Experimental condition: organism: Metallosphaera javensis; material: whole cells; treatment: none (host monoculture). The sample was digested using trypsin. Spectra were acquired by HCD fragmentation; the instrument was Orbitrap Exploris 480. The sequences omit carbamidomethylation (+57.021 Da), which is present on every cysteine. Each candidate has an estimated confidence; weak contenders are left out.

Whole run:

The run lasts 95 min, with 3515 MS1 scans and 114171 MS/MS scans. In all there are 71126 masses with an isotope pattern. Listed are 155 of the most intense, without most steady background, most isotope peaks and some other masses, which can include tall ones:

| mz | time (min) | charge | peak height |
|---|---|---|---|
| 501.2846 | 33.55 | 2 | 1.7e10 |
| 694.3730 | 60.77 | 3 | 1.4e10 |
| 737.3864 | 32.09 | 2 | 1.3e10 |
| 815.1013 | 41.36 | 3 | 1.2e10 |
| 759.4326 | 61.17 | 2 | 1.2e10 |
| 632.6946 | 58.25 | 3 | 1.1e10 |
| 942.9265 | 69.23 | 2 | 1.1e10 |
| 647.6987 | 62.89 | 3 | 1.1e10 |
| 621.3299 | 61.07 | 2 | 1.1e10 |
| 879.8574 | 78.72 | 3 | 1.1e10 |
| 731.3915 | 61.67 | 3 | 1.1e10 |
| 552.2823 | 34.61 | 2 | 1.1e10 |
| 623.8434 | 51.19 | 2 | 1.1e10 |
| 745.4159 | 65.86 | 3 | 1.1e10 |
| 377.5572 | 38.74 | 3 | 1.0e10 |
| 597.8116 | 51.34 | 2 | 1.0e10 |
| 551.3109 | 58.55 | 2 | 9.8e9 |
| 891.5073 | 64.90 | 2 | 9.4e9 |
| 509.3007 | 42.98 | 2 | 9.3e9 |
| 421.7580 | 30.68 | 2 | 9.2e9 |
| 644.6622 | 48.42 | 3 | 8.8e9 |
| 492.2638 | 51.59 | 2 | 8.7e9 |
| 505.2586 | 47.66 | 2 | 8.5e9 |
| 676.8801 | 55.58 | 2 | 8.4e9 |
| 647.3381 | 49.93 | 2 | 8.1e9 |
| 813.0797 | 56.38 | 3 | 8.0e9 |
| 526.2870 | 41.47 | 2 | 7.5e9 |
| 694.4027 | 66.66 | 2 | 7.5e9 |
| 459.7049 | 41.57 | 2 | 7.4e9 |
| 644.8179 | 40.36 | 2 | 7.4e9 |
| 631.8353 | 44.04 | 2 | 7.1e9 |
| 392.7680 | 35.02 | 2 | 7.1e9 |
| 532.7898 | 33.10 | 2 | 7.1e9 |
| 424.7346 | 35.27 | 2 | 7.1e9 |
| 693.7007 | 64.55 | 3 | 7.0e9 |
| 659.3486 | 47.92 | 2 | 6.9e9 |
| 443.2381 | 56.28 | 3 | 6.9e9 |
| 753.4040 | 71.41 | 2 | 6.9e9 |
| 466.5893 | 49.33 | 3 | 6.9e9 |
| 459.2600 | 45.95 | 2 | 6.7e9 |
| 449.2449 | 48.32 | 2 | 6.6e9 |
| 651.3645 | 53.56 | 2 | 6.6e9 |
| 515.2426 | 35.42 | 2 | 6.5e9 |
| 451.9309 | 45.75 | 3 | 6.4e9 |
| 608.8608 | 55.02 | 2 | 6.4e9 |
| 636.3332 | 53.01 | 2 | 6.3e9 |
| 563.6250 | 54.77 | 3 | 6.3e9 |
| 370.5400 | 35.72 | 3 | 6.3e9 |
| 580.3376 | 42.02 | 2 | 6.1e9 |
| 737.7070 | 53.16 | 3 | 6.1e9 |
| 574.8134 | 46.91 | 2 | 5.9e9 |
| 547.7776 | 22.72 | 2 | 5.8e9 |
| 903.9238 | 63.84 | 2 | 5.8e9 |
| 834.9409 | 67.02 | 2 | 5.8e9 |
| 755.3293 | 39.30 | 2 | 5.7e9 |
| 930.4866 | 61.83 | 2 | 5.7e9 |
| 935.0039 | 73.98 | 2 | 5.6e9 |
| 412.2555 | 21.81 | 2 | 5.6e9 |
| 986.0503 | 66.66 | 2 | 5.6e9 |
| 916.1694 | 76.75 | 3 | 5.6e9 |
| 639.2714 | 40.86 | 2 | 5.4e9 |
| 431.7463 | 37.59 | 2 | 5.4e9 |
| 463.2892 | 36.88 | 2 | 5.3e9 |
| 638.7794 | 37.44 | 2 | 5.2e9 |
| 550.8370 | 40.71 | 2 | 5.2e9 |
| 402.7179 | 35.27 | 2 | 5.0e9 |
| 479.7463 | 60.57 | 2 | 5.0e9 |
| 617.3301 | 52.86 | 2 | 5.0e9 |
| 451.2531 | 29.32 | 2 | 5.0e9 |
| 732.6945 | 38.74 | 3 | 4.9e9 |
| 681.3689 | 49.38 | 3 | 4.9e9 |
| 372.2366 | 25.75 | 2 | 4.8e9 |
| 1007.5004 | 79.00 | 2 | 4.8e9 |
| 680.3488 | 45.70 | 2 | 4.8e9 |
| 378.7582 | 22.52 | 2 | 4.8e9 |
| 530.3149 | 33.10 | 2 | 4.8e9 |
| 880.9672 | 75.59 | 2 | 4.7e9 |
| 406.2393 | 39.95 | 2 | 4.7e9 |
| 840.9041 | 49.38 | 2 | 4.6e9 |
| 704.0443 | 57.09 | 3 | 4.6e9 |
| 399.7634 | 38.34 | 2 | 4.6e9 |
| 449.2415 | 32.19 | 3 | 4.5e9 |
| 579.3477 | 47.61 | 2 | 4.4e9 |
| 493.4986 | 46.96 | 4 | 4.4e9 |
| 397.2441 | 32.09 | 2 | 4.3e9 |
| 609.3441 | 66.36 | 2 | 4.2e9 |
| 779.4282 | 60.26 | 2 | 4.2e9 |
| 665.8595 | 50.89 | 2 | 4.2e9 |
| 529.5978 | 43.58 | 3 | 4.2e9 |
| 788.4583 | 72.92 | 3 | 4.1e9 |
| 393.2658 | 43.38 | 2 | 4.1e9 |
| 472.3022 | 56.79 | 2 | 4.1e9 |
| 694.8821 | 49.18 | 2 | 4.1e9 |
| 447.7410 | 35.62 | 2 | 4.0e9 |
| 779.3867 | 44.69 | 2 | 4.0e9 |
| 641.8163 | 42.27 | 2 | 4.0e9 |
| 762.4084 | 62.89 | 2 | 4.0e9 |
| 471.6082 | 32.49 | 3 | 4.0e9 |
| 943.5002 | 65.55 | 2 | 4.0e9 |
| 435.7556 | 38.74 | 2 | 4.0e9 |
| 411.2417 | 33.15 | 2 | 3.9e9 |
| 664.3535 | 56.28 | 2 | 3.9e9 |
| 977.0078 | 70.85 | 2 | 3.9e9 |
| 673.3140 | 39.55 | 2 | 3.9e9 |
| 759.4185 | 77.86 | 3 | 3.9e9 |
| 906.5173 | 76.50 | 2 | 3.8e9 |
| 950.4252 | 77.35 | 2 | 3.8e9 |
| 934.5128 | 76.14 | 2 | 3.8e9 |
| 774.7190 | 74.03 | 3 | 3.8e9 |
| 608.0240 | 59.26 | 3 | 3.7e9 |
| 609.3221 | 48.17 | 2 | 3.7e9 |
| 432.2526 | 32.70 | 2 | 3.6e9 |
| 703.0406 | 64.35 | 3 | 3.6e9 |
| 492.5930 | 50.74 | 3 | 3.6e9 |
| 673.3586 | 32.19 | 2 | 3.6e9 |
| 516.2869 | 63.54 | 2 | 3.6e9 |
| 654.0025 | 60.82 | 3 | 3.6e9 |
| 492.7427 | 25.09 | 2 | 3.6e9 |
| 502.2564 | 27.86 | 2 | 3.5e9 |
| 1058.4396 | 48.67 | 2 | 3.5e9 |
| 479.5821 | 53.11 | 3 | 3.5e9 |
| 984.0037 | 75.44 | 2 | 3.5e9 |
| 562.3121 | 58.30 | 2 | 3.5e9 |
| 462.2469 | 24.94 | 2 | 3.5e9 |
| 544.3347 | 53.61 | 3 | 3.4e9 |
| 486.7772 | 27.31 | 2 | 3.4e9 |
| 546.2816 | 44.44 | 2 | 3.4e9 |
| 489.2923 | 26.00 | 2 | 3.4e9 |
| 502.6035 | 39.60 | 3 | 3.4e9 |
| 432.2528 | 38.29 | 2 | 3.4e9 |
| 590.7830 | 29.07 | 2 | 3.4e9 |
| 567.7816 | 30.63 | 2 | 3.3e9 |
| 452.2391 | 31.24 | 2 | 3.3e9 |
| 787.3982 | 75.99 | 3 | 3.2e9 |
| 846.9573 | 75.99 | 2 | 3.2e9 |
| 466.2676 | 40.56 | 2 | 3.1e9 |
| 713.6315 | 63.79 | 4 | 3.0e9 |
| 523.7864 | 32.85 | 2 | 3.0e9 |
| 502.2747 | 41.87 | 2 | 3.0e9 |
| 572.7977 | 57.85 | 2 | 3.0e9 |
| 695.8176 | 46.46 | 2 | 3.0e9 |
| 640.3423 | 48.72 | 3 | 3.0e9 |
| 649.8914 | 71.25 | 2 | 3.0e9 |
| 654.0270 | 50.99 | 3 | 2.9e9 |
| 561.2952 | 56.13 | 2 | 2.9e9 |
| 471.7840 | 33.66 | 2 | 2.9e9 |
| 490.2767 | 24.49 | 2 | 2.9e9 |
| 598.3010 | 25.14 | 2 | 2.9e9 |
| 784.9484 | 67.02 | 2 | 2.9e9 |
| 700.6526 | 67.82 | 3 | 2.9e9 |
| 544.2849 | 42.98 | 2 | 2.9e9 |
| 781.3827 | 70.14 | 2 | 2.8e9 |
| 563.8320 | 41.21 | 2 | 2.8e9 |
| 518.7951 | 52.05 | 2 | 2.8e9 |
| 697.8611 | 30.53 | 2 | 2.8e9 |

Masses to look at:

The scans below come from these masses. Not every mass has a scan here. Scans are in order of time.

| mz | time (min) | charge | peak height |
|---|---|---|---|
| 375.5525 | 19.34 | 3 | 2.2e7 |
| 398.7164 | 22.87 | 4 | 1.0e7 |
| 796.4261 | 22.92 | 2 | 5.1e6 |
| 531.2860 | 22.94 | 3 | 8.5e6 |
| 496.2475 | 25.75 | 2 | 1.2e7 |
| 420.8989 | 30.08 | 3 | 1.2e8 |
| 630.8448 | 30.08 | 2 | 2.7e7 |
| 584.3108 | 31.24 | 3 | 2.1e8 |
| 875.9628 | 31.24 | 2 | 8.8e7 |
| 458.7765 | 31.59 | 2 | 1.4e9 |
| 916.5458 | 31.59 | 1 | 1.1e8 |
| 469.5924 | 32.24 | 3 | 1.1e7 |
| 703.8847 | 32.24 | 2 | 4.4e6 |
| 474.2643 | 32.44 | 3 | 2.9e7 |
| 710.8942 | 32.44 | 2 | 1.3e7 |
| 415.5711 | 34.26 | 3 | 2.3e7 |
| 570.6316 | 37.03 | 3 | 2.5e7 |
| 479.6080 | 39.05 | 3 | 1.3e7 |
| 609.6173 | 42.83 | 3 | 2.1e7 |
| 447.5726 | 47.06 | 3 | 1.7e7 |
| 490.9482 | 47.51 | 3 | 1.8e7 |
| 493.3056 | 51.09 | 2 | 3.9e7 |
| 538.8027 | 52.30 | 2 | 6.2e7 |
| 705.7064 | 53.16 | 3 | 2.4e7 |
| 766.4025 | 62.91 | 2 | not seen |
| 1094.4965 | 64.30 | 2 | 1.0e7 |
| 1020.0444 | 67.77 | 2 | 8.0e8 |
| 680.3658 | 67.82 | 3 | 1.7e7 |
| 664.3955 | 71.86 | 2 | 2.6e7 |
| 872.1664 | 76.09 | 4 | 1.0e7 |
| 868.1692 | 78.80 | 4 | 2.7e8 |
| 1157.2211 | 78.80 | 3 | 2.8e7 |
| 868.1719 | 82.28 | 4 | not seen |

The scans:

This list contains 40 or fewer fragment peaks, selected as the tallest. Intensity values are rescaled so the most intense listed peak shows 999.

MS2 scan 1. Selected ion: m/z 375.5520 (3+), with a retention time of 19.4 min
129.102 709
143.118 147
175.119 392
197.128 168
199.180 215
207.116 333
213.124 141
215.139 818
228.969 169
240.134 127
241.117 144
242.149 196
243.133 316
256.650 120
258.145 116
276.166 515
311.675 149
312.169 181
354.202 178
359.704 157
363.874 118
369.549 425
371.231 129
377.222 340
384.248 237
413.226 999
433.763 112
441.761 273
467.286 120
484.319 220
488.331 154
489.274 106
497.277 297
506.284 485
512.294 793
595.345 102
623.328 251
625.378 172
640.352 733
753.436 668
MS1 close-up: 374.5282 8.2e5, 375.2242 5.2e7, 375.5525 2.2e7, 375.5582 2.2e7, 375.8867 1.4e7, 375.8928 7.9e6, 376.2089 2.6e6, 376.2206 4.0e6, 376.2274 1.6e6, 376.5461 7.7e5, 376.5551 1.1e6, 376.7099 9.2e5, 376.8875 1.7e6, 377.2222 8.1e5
Rank 1: IEDK[Methyl]HSILR - 85%
Annotation:
mz,ion
175.119,y1
625.378,y5
384.248,y6^2
441.761,y7^2
506.284,y8^2
243.133,b2
497.277,y8-18^2
215.139,a2
369.549,parent-18^3

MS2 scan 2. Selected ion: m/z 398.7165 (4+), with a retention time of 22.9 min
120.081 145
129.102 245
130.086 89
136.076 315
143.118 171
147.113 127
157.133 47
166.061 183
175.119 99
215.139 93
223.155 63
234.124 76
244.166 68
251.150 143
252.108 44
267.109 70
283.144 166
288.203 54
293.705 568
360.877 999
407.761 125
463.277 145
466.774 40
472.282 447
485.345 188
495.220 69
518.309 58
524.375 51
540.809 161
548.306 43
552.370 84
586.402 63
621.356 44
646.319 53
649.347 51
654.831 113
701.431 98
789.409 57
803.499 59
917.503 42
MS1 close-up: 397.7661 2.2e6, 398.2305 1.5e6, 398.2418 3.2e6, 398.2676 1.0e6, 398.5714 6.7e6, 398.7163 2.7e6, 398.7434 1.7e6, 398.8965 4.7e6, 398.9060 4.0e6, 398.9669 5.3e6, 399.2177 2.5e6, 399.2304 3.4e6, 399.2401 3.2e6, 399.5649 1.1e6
Rank 1: LAVNNYKEDKELR - 90%
Annotation:
mz,ion
175.119,y1
288.203,y2
789.409,y6
917.503,y7
654.831,y10^2
646.319,y10-17^2
157.133,a2
136.076,imm Y

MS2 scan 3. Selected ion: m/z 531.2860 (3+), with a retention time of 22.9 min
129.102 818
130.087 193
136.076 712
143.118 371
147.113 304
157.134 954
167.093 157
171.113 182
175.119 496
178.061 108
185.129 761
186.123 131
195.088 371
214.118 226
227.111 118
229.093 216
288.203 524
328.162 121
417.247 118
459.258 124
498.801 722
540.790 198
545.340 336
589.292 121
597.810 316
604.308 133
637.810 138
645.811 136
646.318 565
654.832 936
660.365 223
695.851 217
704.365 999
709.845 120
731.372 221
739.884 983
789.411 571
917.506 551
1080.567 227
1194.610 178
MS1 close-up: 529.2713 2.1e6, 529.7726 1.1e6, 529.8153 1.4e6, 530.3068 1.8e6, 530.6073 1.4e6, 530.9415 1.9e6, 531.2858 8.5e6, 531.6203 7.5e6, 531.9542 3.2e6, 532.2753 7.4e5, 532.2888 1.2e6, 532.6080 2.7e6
Same neutral mass as scan 2, at another charge and at about the same time. Shared peaks include that scan's y1, y2, y6, y7 and y10^2.
Rank 1: LAVNNYKEDKELR - 99%
Annotation:
mz,ion
175.119,y1
288.203,y2
417.247,y3
545.340,y4
660.365,y5
789.411,y6
917.506,y7
459.258,y7^2
1080.567,y8
540.790,y8^2
1194.610,y9
597.810,y9^2
654.832,y10^2
704.365,y11^2
739.884,y12^2
185.129,b2
589.292,y9-17^2
646.318,y10-17^2
695.851,y11-17^2
731.372,y12-17^2
157.134,a2
143.118,int AV-28
171.113,int AV
186.123,int VN-28
214.118,int VN
229.093,int NN
328.162,int VNN
136.076,imm Y

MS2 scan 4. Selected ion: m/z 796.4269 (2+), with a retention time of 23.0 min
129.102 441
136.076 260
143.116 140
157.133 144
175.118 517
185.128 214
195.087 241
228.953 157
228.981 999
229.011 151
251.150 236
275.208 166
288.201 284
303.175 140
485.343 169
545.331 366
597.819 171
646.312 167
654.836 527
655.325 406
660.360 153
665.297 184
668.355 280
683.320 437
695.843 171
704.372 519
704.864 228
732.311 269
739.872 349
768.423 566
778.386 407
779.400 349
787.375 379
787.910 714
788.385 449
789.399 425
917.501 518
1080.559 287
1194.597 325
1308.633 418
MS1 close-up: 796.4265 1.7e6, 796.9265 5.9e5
Same neutral mass as scan 2, in a different charge state and at about the same time. The peaks in common include that scan's y1, y2, y6, y7 and y10^2.
Rank 1: LAVNNYKEDKELR - 99%
Annotation:
mz,ion
175.118,y1
288.201,y2
545.331,y4
660.360,y5
789.399,y6
917.501,y7
1080.559,y8
1194.597,y9
597.819,y9^2
1308.633,y10
654.836,y10^2
704.372,y11^2
739.872,y12^2
185.128,b2
646.312,y10-17^2
695.843,y11-17^2
157.133,a2
787.910,parent-17^2
136.076,imm Y

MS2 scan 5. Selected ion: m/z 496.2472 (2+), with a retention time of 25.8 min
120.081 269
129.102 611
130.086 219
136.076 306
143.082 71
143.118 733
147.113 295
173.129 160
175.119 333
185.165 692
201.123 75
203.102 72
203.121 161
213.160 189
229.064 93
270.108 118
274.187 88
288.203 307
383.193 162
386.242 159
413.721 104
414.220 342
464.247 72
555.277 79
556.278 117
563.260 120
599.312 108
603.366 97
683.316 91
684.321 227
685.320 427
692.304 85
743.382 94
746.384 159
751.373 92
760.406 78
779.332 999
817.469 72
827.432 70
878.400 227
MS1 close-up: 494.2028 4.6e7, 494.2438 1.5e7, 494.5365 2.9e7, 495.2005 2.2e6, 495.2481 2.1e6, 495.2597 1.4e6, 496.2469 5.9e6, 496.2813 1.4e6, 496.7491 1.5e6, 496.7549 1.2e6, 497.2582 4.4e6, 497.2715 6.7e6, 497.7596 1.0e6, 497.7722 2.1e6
Rank 1: IVSECDLR - 99%
Annotation:
mz,ion
175.119,y1
288.203,y2
563.260,y4
692.304,y5
779.332,y6
878.400,y7
213.160,b2
185.165,a2

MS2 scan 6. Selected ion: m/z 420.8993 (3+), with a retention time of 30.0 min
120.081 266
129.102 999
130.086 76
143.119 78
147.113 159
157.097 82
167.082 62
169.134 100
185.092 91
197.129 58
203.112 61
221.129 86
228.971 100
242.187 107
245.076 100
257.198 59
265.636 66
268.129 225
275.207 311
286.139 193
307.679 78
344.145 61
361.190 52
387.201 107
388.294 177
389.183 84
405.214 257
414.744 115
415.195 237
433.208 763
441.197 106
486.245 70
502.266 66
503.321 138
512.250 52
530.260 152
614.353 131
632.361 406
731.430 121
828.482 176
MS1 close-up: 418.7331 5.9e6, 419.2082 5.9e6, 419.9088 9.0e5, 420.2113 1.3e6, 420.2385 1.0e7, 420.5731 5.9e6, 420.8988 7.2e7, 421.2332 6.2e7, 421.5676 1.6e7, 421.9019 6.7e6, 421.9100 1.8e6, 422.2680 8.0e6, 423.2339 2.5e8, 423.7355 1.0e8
Rank 1: PSTFPVEDIKK - 99%
Annotation:
mz,ion
147.113,y1
275.207,y2
388.294,y3
503.321,y4
632.361,y5
731.430,y6
828.482,y7
414.744,y7^2
185.092,b2
286.139,b3
433.208,b4
530.260,b5
129.102,y1-18
130.086,y1-17
257.198,y2-18
614.353,y5-18
307.679,y5-18^2
167.082,b2-18
268.129,b3-18
415.195,b4-18
512.250,b5-18
157.097,a2
405.214,a4
502.266,a5
169.134,int PV-28
197.129,int PV
242.187,int IK
245.076,int ED
344.145,int VED
441.197,int PVED
120.081,imm F

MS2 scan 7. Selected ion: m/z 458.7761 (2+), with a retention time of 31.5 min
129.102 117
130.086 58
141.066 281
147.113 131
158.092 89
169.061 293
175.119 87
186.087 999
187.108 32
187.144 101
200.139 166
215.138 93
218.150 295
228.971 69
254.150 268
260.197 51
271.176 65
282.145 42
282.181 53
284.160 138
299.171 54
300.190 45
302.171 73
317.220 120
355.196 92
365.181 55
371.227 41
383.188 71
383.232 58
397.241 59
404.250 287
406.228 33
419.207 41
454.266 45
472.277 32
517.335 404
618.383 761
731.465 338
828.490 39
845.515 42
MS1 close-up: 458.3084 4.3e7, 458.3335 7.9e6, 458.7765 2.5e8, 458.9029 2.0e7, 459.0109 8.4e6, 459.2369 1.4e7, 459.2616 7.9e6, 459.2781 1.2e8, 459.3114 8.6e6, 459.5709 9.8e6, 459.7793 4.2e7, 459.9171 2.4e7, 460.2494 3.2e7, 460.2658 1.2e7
Rank 1: ANITLSVAK - 99%
Annotation:
mz,ion
147.113,y1
218.150,y2
317.220,y3
404.250,y4
517.335,y5
618.383,y6
731.465,y7
845.515,y8
186.087,b2
299.171,b3
129.102,y1-18
130.086,y1-17
200.139,y2-18
300.190,y3-17
828.490,y8-17
169.061,b2-17
282.145,b3-17
158.092,a2
271.176,a3
187.108,int SV
187.144,int IT-28
215.138,int IT
284.160,int TLS-18
302.171,int TLS
371.227,int LSVA

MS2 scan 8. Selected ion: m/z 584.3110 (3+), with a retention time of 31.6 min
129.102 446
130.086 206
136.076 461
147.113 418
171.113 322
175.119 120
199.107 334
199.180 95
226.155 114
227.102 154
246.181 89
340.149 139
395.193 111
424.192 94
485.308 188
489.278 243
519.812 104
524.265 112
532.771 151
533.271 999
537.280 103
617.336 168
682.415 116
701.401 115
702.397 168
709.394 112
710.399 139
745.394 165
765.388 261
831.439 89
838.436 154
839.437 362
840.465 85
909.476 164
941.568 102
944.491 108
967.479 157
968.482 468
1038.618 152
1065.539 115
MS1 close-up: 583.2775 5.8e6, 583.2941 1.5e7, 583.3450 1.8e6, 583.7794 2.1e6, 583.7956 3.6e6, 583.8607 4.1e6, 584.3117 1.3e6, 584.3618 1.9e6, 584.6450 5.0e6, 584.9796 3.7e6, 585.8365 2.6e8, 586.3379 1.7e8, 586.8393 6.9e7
Rank 1: TGHQILDIQQQGGVTR - 90%
Annotation:
mz,ion
175.119,y1
489.278,y5
617.336,y6
745.394,y7
424.192,b4
537.280,b5
765.388,b7

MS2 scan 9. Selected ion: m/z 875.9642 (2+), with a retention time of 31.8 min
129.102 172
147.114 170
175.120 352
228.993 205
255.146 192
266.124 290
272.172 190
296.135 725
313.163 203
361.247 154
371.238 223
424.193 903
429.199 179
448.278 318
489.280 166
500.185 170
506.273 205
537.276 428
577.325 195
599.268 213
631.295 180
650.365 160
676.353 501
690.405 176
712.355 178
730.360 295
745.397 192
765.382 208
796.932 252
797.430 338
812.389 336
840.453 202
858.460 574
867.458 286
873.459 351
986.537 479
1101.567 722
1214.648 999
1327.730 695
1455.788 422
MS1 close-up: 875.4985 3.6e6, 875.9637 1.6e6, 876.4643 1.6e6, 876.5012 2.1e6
The same neutral mass as scan 8, at another charge and at about the same time. The peaks in common include that scan's b4, b5, b7, y1, y5 and y7.
Rank 1: TGHQILDIQQQGGVTR - 99%
Annotation:
mz,ion
175.120,y1
489.280,y5
745.397,y7
873.459,y8
986.537,y9
1101.567,y10
1214.648,y11
1327.730,y12
1455.788,y13
796.932,y14^2
296.135,b3
424.193,b4
537.276,b5
650.365,b6
765.382,b7
867.458,parent-17^2
266.124,int HQ
797.430,y14^2 iso1

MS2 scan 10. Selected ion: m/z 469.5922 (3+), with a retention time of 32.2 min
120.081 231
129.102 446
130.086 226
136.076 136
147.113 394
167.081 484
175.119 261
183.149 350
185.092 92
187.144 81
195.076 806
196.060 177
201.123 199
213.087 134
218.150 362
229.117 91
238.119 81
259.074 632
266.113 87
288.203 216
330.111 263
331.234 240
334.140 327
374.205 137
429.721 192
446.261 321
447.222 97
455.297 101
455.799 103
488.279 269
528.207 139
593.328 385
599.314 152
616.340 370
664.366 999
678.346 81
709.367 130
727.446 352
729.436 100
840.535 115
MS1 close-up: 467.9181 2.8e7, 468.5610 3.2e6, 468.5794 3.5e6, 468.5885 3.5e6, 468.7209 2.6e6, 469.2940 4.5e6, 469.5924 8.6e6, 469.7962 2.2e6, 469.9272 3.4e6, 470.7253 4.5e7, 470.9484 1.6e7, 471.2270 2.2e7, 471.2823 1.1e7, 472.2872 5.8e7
Rank 1: YKDAVTIQAEIR - 90%
Annotation:
mz,ion
175.119,y1
288.203,y2
488.279,y4
616.340,y5
678.346,b6
599.314,y5-17
136.076,imm Y

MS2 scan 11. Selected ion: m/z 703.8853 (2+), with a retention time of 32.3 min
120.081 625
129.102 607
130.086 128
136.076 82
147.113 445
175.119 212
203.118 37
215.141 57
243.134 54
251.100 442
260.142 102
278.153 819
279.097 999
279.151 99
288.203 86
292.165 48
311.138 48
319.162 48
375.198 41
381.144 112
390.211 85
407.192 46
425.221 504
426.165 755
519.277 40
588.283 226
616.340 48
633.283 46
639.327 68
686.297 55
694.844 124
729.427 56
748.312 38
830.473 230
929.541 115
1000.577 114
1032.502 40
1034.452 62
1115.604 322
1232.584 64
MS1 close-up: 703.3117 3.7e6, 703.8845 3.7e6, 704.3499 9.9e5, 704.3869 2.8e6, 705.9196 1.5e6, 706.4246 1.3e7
The same neutral mass as scan 10, at another charge and at about the same time. Shared peaks include scan 10's y1, y2 and y5.
Rank 1: YKDAVTIQAEIR - 98%
Annotation:
mz,ion
175.119,y1
288.203,y2
616.340,y5
729.427,y6
830.473,y7
929.541,y8
1000.577,y9
1115.604,y10
292.165,b2
407.192,b3
136.076,imm Y

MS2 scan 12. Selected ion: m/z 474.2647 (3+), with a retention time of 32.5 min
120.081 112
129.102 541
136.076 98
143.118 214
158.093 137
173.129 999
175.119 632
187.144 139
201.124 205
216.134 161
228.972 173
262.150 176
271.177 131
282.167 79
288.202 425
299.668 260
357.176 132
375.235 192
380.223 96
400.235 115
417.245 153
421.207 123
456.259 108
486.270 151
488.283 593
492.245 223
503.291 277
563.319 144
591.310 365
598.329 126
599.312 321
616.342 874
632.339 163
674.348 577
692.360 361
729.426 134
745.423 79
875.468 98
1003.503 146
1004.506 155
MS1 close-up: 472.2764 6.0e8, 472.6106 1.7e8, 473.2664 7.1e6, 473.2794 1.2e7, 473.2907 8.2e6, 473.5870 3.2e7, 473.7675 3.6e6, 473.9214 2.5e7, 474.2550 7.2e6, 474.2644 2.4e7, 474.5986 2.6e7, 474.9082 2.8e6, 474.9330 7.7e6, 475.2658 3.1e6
Against scan 11, this peptide measures about 14.02 Da heavier. Recurring here: scan 11's y1, y2, y5 and y6. Moved by the same mass: that scan's b3 to 421.207.
Rank 1: YK[Methyl]DAVTIQAEIR - 55%; else YKD[Methyl]AVTIQAEIR - 30%
Same sequence; the site is what is uncertain.
Annotation under the best match:
mz,ion
175.119,y1
288.202,y2
417.245,y3
488.283,y4
616.342,y5
729.426,y6
421.207,b3
492.245,b4
591.310,b5
692.360,b6
158.093,y1-17
271.177,y2-17
598.329,y5-18
599.312,y5-17
299.668,y5-18^2
674.348,b6-18
563.319,a5
173.129,int VT-28
201.124,int VT
136.076,imm Y

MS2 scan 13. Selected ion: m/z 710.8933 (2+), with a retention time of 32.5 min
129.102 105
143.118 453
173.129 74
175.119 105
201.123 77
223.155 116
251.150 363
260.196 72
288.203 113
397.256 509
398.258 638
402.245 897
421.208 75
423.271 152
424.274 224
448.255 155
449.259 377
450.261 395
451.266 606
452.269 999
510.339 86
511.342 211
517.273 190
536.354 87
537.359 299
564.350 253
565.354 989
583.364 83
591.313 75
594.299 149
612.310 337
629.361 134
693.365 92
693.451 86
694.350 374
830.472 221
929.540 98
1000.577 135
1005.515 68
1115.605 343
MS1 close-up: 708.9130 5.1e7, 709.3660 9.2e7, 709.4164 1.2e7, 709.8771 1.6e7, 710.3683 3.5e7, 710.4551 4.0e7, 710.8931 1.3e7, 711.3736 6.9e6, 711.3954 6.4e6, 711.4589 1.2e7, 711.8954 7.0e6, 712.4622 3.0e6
Rank 1: YK[Methyl]DAVTIQAEIR - 40%
Annotation:
mz,ion
175.119,y1
288.203,y2
830.472,y7
929.540,y8
1000.577,y9
1115.605,y10
629.361,y11^2
421.208,b3
591.313,b5

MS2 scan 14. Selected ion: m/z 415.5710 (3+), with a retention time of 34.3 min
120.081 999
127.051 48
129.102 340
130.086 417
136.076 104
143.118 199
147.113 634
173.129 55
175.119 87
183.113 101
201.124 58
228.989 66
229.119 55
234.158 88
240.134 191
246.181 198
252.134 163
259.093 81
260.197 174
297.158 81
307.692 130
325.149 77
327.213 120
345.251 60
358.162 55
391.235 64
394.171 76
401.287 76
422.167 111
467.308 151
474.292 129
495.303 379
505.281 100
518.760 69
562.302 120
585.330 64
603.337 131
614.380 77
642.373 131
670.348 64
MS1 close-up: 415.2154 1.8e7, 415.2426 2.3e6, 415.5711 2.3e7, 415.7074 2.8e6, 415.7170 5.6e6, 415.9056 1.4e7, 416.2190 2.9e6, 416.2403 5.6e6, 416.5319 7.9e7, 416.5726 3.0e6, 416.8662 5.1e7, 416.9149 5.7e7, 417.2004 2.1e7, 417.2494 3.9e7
Rank 1: unknown

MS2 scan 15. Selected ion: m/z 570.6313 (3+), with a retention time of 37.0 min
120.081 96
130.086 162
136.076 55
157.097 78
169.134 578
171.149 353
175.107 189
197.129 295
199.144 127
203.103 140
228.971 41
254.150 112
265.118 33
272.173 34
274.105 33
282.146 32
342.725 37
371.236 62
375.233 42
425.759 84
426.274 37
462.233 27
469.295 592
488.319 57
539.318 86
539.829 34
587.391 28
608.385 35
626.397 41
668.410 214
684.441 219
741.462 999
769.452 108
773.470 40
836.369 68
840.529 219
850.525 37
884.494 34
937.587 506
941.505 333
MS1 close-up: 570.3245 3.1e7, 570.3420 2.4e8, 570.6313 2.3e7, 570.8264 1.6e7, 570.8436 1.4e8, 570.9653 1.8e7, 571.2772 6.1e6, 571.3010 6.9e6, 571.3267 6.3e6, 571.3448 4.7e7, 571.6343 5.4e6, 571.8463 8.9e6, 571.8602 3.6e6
Rank 1: RIGVISFTGSTETGER - 90%
Annotation:
mz,ion
462.233,y4
836.369,y8
426.274,b4
626.397,b6
773.470,b7
608.385,b6-18
120.081,imm F
Probable second peptide in the scan: TTPVGPVIVTR, charge 2, m/z 570.34; its peaks: b2 203.103, y3 375.233, y4 488.319, y6 684.441, y7 741.462, y8 840.529, y9 937.587

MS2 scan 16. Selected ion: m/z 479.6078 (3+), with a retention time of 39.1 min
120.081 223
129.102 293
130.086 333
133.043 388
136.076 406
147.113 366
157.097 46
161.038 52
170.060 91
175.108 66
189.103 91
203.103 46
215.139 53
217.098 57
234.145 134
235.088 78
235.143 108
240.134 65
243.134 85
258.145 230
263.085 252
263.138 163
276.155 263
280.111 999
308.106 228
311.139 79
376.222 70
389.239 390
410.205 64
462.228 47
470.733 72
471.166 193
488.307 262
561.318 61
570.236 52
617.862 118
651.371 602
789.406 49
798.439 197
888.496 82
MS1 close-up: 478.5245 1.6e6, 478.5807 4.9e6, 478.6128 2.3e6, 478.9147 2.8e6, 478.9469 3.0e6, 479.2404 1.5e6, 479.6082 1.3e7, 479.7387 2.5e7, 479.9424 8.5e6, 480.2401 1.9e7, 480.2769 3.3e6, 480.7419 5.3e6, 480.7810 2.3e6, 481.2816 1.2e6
Rank 1: TTINRLEVYISK - 80%
Annotation:
mz,ion
147.113,y1
234.145,y2
561.318,y9^2
617.862,y10^2
203.103,b2
129.102,y1-18
130.086,y1-17
175.108,a2
376.222,int VYI
136.076,imm Y

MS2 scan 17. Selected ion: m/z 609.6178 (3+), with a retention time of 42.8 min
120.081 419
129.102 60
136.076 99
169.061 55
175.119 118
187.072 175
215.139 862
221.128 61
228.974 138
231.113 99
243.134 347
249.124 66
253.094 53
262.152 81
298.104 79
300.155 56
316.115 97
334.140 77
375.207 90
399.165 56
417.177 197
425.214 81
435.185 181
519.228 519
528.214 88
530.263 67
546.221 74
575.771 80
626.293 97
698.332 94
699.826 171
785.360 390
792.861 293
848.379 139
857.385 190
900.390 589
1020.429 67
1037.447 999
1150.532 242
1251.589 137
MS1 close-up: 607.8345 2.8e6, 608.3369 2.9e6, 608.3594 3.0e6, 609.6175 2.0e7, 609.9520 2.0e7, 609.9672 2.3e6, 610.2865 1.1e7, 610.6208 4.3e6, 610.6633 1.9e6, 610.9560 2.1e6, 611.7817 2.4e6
Rank 1: not identified

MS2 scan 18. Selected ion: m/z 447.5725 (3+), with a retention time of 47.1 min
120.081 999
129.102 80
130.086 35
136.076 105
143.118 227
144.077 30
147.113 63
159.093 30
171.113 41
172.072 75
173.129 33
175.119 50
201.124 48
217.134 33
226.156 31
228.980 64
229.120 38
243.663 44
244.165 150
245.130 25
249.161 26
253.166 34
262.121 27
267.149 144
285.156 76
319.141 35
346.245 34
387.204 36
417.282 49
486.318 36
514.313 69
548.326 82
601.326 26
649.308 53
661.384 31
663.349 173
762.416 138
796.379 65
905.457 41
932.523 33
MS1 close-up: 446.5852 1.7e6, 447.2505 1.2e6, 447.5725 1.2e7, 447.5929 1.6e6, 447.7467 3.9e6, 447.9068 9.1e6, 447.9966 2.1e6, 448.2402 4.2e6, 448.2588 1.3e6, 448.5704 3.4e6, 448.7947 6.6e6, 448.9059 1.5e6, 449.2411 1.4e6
Rank 1: FFNGLVDMAK[Methyl]GK - 85%
Annotation:
mz,ion
147.113,y1
346.245,y3
417.282,y4
548.326,y5
663.349,y6
762.416,y7
932.523,y9
129.102,y1-18
130.086,y1-17
267.149,a2
143.118,int GL-28
144.077,int NG-28
171.113,int GL
172.072,int NG
262.121,int FN
285.156,int NGL
319.141,int FNG
120.081,imm F

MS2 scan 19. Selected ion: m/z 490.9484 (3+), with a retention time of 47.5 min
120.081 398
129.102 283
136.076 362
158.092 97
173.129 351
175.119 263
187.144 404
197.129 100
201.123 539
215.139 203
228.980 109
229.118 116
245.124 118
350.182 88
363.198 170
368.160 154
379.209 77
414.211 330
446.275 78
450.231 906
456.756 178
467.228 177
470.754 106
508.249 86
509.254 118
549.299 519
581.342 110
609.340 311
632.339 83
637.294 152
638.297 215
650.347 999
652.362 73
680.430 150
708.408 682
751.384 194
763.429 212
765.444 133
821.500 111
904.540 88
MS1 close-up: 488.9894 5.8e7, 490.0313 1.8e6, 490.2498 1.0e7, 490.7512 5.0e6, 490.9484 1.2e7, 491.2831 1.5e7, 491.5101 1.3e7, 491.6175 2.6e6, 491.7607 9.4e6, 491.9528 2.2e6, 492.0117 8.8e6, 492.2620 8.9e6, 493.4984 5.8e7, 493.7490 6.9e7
Rank 1: KLGFYVITVSTSR - 99%
Annotation:
mz,ion
175.119,y1
363.198,y3
450.231,y4
549.299,y5
650.347,y6
763.429,y7
446.275,b4
609.340,b5
708.408,b6
821.500,b7
158.092,y1-17
245.124,y2-17
632.339,y6-18
581.342,a5
173.129,int TV-28
187.144,int IT-28
197.129,int IT-18
201.123,int TV
215.139,int IT
368.160,int GFY
467.228,int GFYV
120.081,imm F
136.076,imm Y

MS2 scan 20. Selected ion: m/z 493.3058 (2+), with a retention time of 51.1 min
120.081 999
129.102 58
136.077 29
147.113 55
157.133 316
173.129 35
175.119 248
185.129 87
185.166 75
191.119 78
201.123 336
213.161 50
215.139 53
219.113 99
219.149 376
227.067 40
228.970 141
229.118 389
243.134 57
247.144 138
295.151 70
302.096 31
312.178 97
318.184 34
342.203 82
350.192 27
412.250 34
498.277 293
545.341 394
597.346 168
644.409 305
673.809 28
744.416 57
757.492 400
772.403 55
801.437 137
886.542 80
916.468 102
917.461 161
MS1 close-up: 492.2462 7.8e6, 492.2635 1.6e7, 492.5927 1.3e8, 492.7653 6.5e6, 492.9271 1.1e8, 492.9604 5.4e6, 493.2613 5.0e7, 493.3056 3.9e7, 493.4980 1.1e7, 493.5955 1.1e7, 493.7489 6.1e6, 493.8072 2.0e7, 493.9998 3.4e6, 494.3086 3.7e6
Rank 1: VEIVERIK - 90%
Annotation:
mz,ion
147.113,y1
545.341,y4
644.409,y5
757.492,y6
886.542,y7
229.118,b2
342.203,b3
129.102,y1-18
201.123,a2
Probable second peptide in the scan: VFAIEDGFVSVHR, charge 3, m/z 492.59; its peaks: y1 175.119, b2 247.144, y2 312.178, b3 318.184, y4 498.277, y5 597.346, y6 744.416, y7 801.437, y8 916.468

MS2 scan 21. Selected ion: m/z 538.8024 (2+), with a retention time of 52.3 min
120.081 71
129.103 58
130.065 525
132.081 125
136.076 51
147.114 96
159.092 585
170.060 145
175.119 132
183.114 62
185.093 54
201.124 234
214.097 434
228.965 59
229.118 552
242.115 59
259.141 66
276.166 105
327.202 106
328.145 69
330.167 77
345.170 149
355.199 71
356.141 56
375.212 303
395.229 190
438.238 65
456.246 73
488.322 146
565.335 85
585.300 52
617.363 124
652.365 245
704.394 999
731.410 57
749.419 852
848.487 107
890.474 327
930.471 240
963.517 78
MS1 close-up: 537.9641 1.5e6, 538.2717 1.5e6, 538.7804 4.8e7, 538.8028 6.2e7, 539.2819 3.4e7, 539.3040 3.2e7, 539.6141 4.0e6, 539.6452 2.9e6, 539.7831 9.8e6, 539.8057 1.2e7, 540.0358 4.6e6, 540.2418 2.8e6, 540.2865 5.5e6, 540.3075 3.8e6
Rank 1: LDVPSGITFK - 99%
Annotation:
mz,ion
147.114,y1
395.229,y3
565.335,y5
652.365,y6
749.419,y7
375.212,y7^2
848.487,y8
963.517,y9
229.118,b2
129.103,y1-18
731.410,y7-18
201.124,a2
242.115,int PSG
355.199,int PSGI
456.246,int PSGIT
120.081,imm F

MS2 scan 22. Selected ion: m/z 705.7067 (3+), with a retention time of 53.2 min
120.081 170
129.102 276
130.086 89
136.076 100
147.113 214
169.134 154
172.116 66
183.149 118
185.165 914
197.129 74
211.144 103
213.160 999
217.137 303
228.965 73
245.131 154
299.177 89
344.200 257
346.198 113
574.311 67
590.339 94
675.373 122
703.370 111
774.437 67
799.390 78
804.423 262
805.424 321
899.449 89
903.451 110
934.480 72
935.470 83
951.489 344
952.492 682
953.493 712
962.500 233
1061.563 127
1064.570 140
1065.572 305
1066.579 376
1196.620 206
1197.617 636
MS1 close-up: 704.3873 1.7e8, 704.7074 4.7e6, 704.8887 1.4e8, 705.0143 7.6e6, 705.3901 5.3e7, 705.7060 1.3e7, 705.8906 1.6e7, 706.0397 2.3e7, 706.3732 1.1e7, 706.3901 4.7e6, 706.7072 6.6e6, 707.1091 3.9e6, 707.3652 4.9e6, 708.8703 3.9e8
Rank 1: LPVTDEDGKVVGMVTAADAVK - 90%
Annotation:
mz,ion
147.113,y1
574.311,y6
675.373,y7
774.437,y8
962.500,y10
1061.563,y11
903.451,y18^2
211.144,b2
935.470,b19^2
129.102,y1-18
130.086,y1-17
183.149,a2
Probable second peptide in the scan: LVMLFTNNQSIK, charge 2, m/z 704.39; its peaks: b2 213.160, b3 344.200, y6 703.370, y7 804.423, y8 951.489, y9 1064.570

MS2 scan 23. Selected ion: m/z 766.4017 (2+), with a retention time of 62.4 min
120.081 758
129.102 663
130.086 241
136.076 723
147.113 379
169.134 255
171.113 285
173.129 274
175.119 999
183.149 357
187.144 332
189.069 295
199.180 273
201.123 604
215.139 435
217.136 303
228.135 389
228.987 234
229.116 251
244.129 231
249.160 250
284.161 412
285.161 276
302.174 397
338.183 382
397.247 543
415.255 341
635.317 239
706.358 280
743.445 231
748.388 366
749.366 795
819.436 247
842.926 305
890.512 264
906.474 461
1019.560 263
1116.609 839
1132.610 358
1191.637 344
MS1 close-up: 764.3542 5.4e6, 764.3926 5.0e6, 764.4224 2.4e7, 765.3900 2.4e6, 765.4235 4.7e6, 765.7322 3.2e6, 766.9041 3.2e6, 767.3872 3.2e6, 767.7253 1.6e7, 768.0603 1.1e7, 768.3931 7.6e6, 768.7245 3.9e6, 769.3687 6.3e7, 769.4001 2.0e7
Rank 1: MGLNPLSLATGCAVK - 99%
Annotation:
mz,ion
147.113,y1
635.317,y6
706.358,y7
819.436,y8
906.474,y9
1019.560,y10
1116.609,y11
189.069,b2
129.102,y1-18
130.086,y1-17

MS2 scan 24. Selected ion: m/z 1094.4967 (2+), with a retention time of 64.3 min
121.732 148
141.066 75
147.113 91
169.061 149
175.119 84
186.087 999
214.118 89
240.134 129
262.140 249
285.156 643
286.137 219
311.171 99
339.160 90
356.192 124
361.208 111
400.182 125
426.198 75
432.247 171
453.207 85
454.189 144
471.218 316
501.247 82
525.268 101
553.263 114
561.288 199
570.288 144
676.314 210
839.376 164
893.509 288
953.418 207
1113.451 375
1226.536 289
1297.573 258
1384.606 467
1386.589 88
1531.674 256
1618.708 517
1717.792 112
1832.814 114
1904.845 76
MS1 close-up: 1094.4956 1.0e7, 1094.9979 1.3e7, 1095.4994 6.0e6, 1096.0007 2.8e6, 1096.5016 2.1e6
Rank 1: ANVADVSFSALCNYDEAVDK - 99%
Annotation:
mz,ion
147.113,y1
262.140,y2
361.208,y3
432.247,y4
561.288,y5
676.314,y6
839.376,y7
953.418,y8
1113.451,y9
1226.536,y10
1297.573,y11
1384.606,y12
1531.674,y13
1618.708,y14
1832.814,y16
186.087,b2
285.156,b3
356.192,b4
471.218,b5
570.288,b6
169.061,b2-17
453.207,b5-18
454.189,b5-17
553.263,b6-17
214.118,int NV
400.182,int NVAD

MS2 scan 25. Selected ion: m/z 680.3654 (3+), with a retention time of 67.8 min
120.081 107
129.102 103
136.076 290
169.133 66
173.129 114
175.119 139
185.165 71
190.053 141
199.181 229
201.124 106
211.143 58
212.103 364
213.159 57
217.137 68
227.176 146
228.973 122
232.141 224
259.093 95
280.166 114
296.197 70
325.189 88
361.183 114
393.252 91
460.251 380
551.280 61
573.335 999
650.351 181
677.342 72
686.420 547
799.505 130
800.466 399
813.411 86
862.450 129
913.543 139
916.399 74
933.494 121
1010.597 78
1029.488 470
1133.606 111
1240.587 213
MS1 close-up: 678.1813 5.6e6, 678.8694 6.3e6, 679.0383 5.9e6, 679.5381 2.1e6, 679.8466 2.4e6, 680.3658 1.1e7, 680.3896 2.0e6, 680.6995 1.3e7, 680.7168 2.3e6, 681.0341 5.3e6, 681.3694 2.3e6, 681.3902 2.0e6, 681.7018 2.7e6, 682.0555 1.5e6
Rank 1: LPAGPDVYTDPNLIIVEGR - 99%
Annotation:
mz,ion
175.119,y1
232.141,y2
361.183,y3
460.251,y4
573.335,y5
686.420,y6
799.505,y7
913.543,y8
1010.597,y9
211.143,b2
551.280,b6
650.351,b7
813.411,b8
1029.488,b10
1240.587,b12
185.165,int IV-28
199.181,int LI-28
212.103,int PN
213.159,int IV
227.176,int LI
325.189,int PNL
136.076,imm Y

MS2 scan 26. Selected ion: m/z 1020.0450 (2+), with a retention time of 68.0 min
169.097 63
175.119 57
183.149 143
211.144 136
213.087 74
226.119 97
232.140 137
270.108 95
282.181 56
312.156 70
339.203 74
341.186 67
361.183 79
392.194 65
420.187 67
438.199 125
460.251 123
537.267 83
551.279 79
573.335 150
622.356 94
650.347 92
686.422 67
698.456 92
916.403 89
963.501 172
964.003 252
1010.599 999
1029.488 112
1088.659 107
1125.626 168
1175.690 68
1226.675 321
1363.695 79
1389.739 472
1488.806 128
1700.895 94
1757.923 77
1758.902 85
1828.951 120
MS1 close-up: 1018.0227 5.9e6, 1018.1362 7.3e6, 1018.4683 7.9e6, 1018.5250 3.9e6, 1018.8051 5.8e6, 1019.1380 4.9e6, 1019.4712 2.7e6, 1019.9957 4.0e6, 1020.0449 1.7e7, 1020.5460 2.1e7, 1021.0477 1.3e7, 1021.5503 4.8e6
Same neutral mass as scan 25, in a different charge state and at about the same time. Shared peaks include that scan's b10, y1, y2, y3, y4, y5, y6 and y9.
Rank 1: LPAGPDVYTDPNLIIVEGR - 99%
Annotation:
mz,ion
175.119,y1
232.140,y2
361.183,y3
460.251,y4
573.335,y5
686.422,y6
1010.599,y9
1125.626,y10
1226.675,y11
1389.739,y12
1488.806,y13
1700.895,y15
1828.951,y17
963.501,y18^2
211.144,b2
282.181,b3
339.203,b4
551.279,b6
650.347,b7
1029.488,b10
183.149,a2
622.356,a7
169.097,int PA
213.087,int PD
226.119,int PAG
270.108,int GPD
312.156,int PDV
438.199,int PAGPD
537.267,int PAGPDV
964.003,y18^2 iso1

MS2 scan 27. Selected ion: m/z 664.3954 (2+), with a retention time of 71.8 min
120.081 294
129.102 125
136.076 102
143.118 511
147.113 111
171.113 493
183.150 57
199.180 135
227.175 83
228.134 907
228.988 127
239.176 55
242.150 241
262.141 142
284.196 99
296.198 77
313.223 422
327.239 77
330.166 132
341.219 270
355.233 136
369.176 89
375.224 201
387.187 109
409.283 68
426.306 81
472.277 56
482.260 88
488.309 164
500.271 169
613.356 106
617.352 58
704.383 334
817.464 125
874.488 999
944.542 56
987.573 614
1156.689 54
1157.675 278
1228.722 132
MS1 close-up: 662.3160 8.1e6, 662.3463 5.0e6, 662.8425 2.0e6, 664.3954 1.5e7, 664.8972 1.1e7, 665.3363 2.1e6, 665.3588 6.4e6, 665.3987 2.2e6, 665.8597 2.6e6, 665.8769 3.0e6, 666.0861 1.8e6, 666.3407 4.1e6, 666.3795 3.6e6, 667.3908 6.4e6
Rank 1: VAGLLGISEILDK - 99%
Annotation:
mz,ion
147.113,y1
262.141,y2
375.224,y3
488.309,y4
617.352,y5
704.383,y6
817.464,y7
874.488,y8
987.573,y9
1157.675,y11
1228.722,y12
171.113,b2
228.134,b3
341.219,b4
129.102,y1-18
143.118,a2
313.223,a4
199.180,int LL-28
227.175,int LL
242.150,int AGL
284.196,int GLL
330.166,int ISE
355.233,int AGLL
387.187,int GISE

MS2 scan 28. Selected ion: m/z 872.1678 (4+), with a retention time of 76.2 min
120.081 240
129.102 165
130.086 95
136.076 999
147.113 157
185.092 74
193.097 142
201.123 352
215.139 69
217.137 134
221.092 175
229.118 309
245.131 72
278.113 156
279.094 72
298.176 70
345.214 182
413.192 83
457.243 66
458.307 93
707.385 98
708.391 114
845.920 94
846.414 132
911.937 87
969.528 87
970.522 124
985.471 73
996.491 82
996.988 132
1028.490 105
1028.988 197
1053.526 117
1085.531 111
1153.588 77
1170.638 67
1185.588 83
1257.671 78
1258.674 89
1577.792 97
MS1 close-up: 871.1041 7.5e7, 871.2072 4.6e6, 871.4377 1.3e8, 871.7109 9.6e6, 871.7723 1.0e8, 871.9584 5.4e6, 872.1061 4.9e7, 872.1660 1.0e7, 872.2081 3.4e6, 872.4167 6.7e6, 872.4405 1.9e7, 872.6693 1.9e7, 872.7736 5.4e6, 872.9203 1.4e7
Rank 1: YGGYDIEDLVEHTSFEEVVHLM[Oxidation]LYGDLPTK - 60%
Annotation:
mz,ion
147.113,y1
345.214,y3
1053.526,y9
221.092,b2
278.113,b3
129.102,y1-18
130.086,y1-17
193.097,a2
120.081,imm F
136.076,imm Y

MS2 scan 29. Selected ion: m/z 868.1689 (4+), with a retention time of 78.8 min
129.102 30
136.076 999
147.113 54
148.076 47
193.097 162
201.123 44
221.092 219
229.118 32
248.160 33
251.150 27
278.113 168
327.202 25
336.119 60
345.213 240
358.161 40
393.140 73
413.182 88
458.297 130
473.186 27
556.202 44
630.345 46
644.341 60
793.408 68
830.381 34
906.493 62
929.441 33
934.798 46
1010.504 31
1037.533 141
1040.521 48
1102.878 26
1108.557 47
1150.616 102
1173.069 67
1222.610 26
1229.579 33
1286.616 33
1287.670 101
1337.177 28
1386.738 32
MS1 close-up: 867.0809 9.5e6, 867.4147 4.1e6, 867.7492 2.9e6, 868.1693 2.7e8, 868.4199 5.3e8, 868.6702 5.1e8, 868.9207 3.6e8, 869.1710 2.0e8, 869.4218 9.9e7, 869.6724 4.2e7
Rank 1: YGGYDIEDLVEHTSFEEVVHLMLYGDLPTK - 99%
Annotation:
mz,ion
147.113,y1
248.160,y2
345.213,y3
458.297,y4
630.345,y6
793.408,y7
906.493,y8
1037.533,y9
1150.616,y10
1287.670,y11
644.341,y11^2
1386.738,y12
1108.557,y19^2
1173.069,y20^2
1222.610,y21^2
1010.504,y26^3
221.092,b2
278.113,b3
556.202,b5
129.102,y1-18
327.202,y3-18
193.097,a2
201.123,int DI-28
229.118,int DI
251.150,int HL
336.119,int GYD
358.161,int DIE
393.140,int GGYD
473.186,int DIED
136.076,imm Y

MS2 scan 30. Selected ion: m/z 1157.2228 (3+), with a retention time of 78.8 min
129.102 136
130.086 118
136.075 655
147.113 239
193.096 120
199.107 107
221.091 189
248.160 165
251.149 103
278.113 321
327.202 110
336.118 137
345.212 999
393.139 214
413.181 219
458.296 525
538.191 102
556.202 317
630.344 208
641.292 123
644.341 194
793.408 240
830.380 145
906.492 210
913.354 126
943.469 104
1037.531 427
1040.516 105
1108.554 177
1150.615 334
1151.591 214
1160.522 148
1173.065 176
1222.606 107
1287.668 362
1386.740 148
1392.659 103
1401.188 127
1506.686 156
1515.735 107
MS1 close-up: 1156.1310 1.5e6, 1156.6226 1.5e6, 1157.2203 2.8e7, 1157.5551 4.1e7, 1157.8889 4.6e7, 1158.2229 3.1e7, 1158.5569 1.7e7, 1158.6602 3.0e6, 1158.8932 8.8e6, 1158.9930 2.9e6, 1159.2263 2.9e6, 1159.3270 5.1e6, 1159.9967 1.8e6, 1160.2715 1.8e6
Same neutral mass as scan 29, at another charge and at about the same time. The peaks in common include that scan's y9, y10, y11, y11^2, y12, y19^2, y20^2 and y21^2.
Rank 1: YGGYDIEDLVEHTSFEEVVHLMLYGDLPTK - 98%
Annotation:
mz,ion
147.113,y1
248.160,y2
345.212,y3
458.296,y4
630.344,y6
793.408,y7
906.492,y8
1037.531,y9
1150.615,y10
1287.668,y11
644.341,y11^2
1386.740,y12
1108.554,y19^2
1173.065,y20^2
1222.606,y21^2
1401.188,y24^2
221.091,b2
278.113,b3
556.202,b5
913.354,b8
1160.522,b20^2
1506.686,b26^2
129.102,y1-18
130.086,y1-17
327.202,y3-18
1392.659,y24-17^2
538.191,b5-18
193.096,a2
199.107,int PT
251.149,int HL
336.118,int GYD
393.139,int GGYD
136.075,imm Y

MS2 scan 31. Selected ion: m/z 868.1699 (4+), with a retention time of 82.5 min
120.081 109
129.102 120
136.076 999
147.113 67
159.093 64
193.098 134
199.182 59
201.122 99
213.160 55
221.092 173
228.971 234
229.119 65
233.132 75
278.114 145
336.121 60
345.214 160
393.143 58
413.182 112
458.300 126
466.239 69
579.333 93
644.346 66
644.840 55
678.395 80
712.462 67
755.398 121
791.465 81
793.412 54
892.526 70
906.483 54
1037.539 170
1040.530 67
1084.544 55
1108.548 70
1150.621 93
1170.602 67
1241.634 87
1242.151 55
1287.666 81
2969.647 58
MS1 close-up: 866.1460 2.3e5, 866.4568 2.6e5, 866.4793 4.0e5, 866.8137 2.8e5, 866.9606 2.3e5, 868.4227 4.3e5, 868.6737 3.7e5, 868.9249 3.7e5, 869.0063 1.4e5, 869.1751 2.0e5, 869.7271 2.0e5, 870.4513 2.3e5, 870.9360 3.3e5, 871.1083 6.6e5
Same neutral mass as scan 30, at another charge, but 4 min later. Recurring here: scan 30's y4, y7, y8, y9, y10, y11, y11^2 and y19^2.
Rank 1: YGGYDIEDLVEHTSFEEVVHLMLYGDLPTK - 90%
Annotation:
mz,ion
147.113,y1
345.214,y3
458.300,y4
793.412,y7
906.483,y8
1037.539,y9
1150.621,y10
1287.666,y11
644.346,y11^2
1108.548,y19^2
221.092,b2
278.114,b3
129.102,y1-18
193.098,a2
201.122,int DI-28
213.160,int LV
229.119,int DI
336.121,int GYD
393.143,int GGYD
120.081,imm F
136.076,imm Y

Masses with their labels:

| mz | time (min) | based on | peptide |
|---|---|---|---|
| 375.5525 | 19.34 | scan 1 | IEDK[Methyl]HSILR |
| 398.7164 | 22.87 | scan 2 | LAVNNYKEDKELR |
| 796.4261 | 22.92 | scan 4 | LAVNNYKEDKELR |
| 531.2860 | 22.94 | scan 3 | LAVNNYKEDKELR |
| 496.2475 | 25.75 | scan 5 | IVSECDLR |
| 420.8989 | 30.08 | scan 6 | PSTFPVEDIKK |
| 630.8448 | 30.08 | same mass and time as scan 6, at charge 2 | PSTFPVEDIKK |
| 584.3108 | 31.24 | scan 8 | TGHQILDIQQQGGVTR |
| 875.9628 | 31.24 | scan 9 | TGHQILDIQQQGGVTR |
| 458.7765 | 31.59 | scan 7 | ANITLSVAK |
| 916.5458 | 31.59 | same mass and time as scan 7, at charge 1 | ANITLSVAK |
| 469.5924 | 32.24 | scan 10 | YKDAVTIQAEIR |
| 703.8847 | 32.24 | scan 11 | YKDAVTIQAEIR |
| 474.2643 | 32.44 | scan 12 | YK[Methyl]DAVTIQAEIR (site uncertain) |
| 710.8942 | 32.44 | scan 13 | YK[Methyl]DAVTIQAEIR (only a guess) |
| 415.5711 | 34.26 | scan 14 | unlabelled |
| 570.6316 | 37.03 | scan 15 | RIGVISFTGSTETGER |
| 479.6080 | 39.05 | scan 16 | TTINRLEVYISK (uncertain) |
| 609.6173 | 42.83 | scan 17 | unlabelled |
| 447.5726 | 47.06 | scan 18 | FFNGLVDMAK[Methyl]GK |
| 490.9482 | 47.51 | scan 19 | KLGFYVITVSTSR |
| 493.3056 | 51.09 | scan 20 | VEIVERIK |
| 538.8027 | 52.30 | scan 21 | LDVPSGITFK |
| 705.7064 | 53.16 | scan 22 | LPVTDEDGKVVGMVTAADAVK |
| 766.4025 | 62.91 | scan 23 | MGLNPLSLATGCAVK |
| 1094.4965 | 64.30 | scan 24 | ANVADVSFSALCNYDEAVDK |
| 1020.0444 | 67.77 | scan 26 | LPAGPDVYTDPNLIIVEGR |
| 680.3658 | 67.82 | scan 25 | LPAGPDVYTDPNLIIVEGR |
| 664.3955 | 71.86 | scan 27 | VAGLLGISEILDK |
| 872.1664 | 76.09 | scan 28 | YGGYDIEDLVEHTSFEEVVHLM[Oxidation]LYGDLPTK (uncertain) |
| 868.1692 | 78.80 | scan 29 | YGGYDIEDLVEHTSFEEVVHLMLYGDLPTK |
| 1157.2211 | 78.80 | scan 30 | YGGYDIEDLVEHTSFEEVVHLMLYGDLPTK |
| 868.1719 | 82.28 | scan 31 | YGGYDIEDLVEHTSFEEVVHLMLYGDLPTK |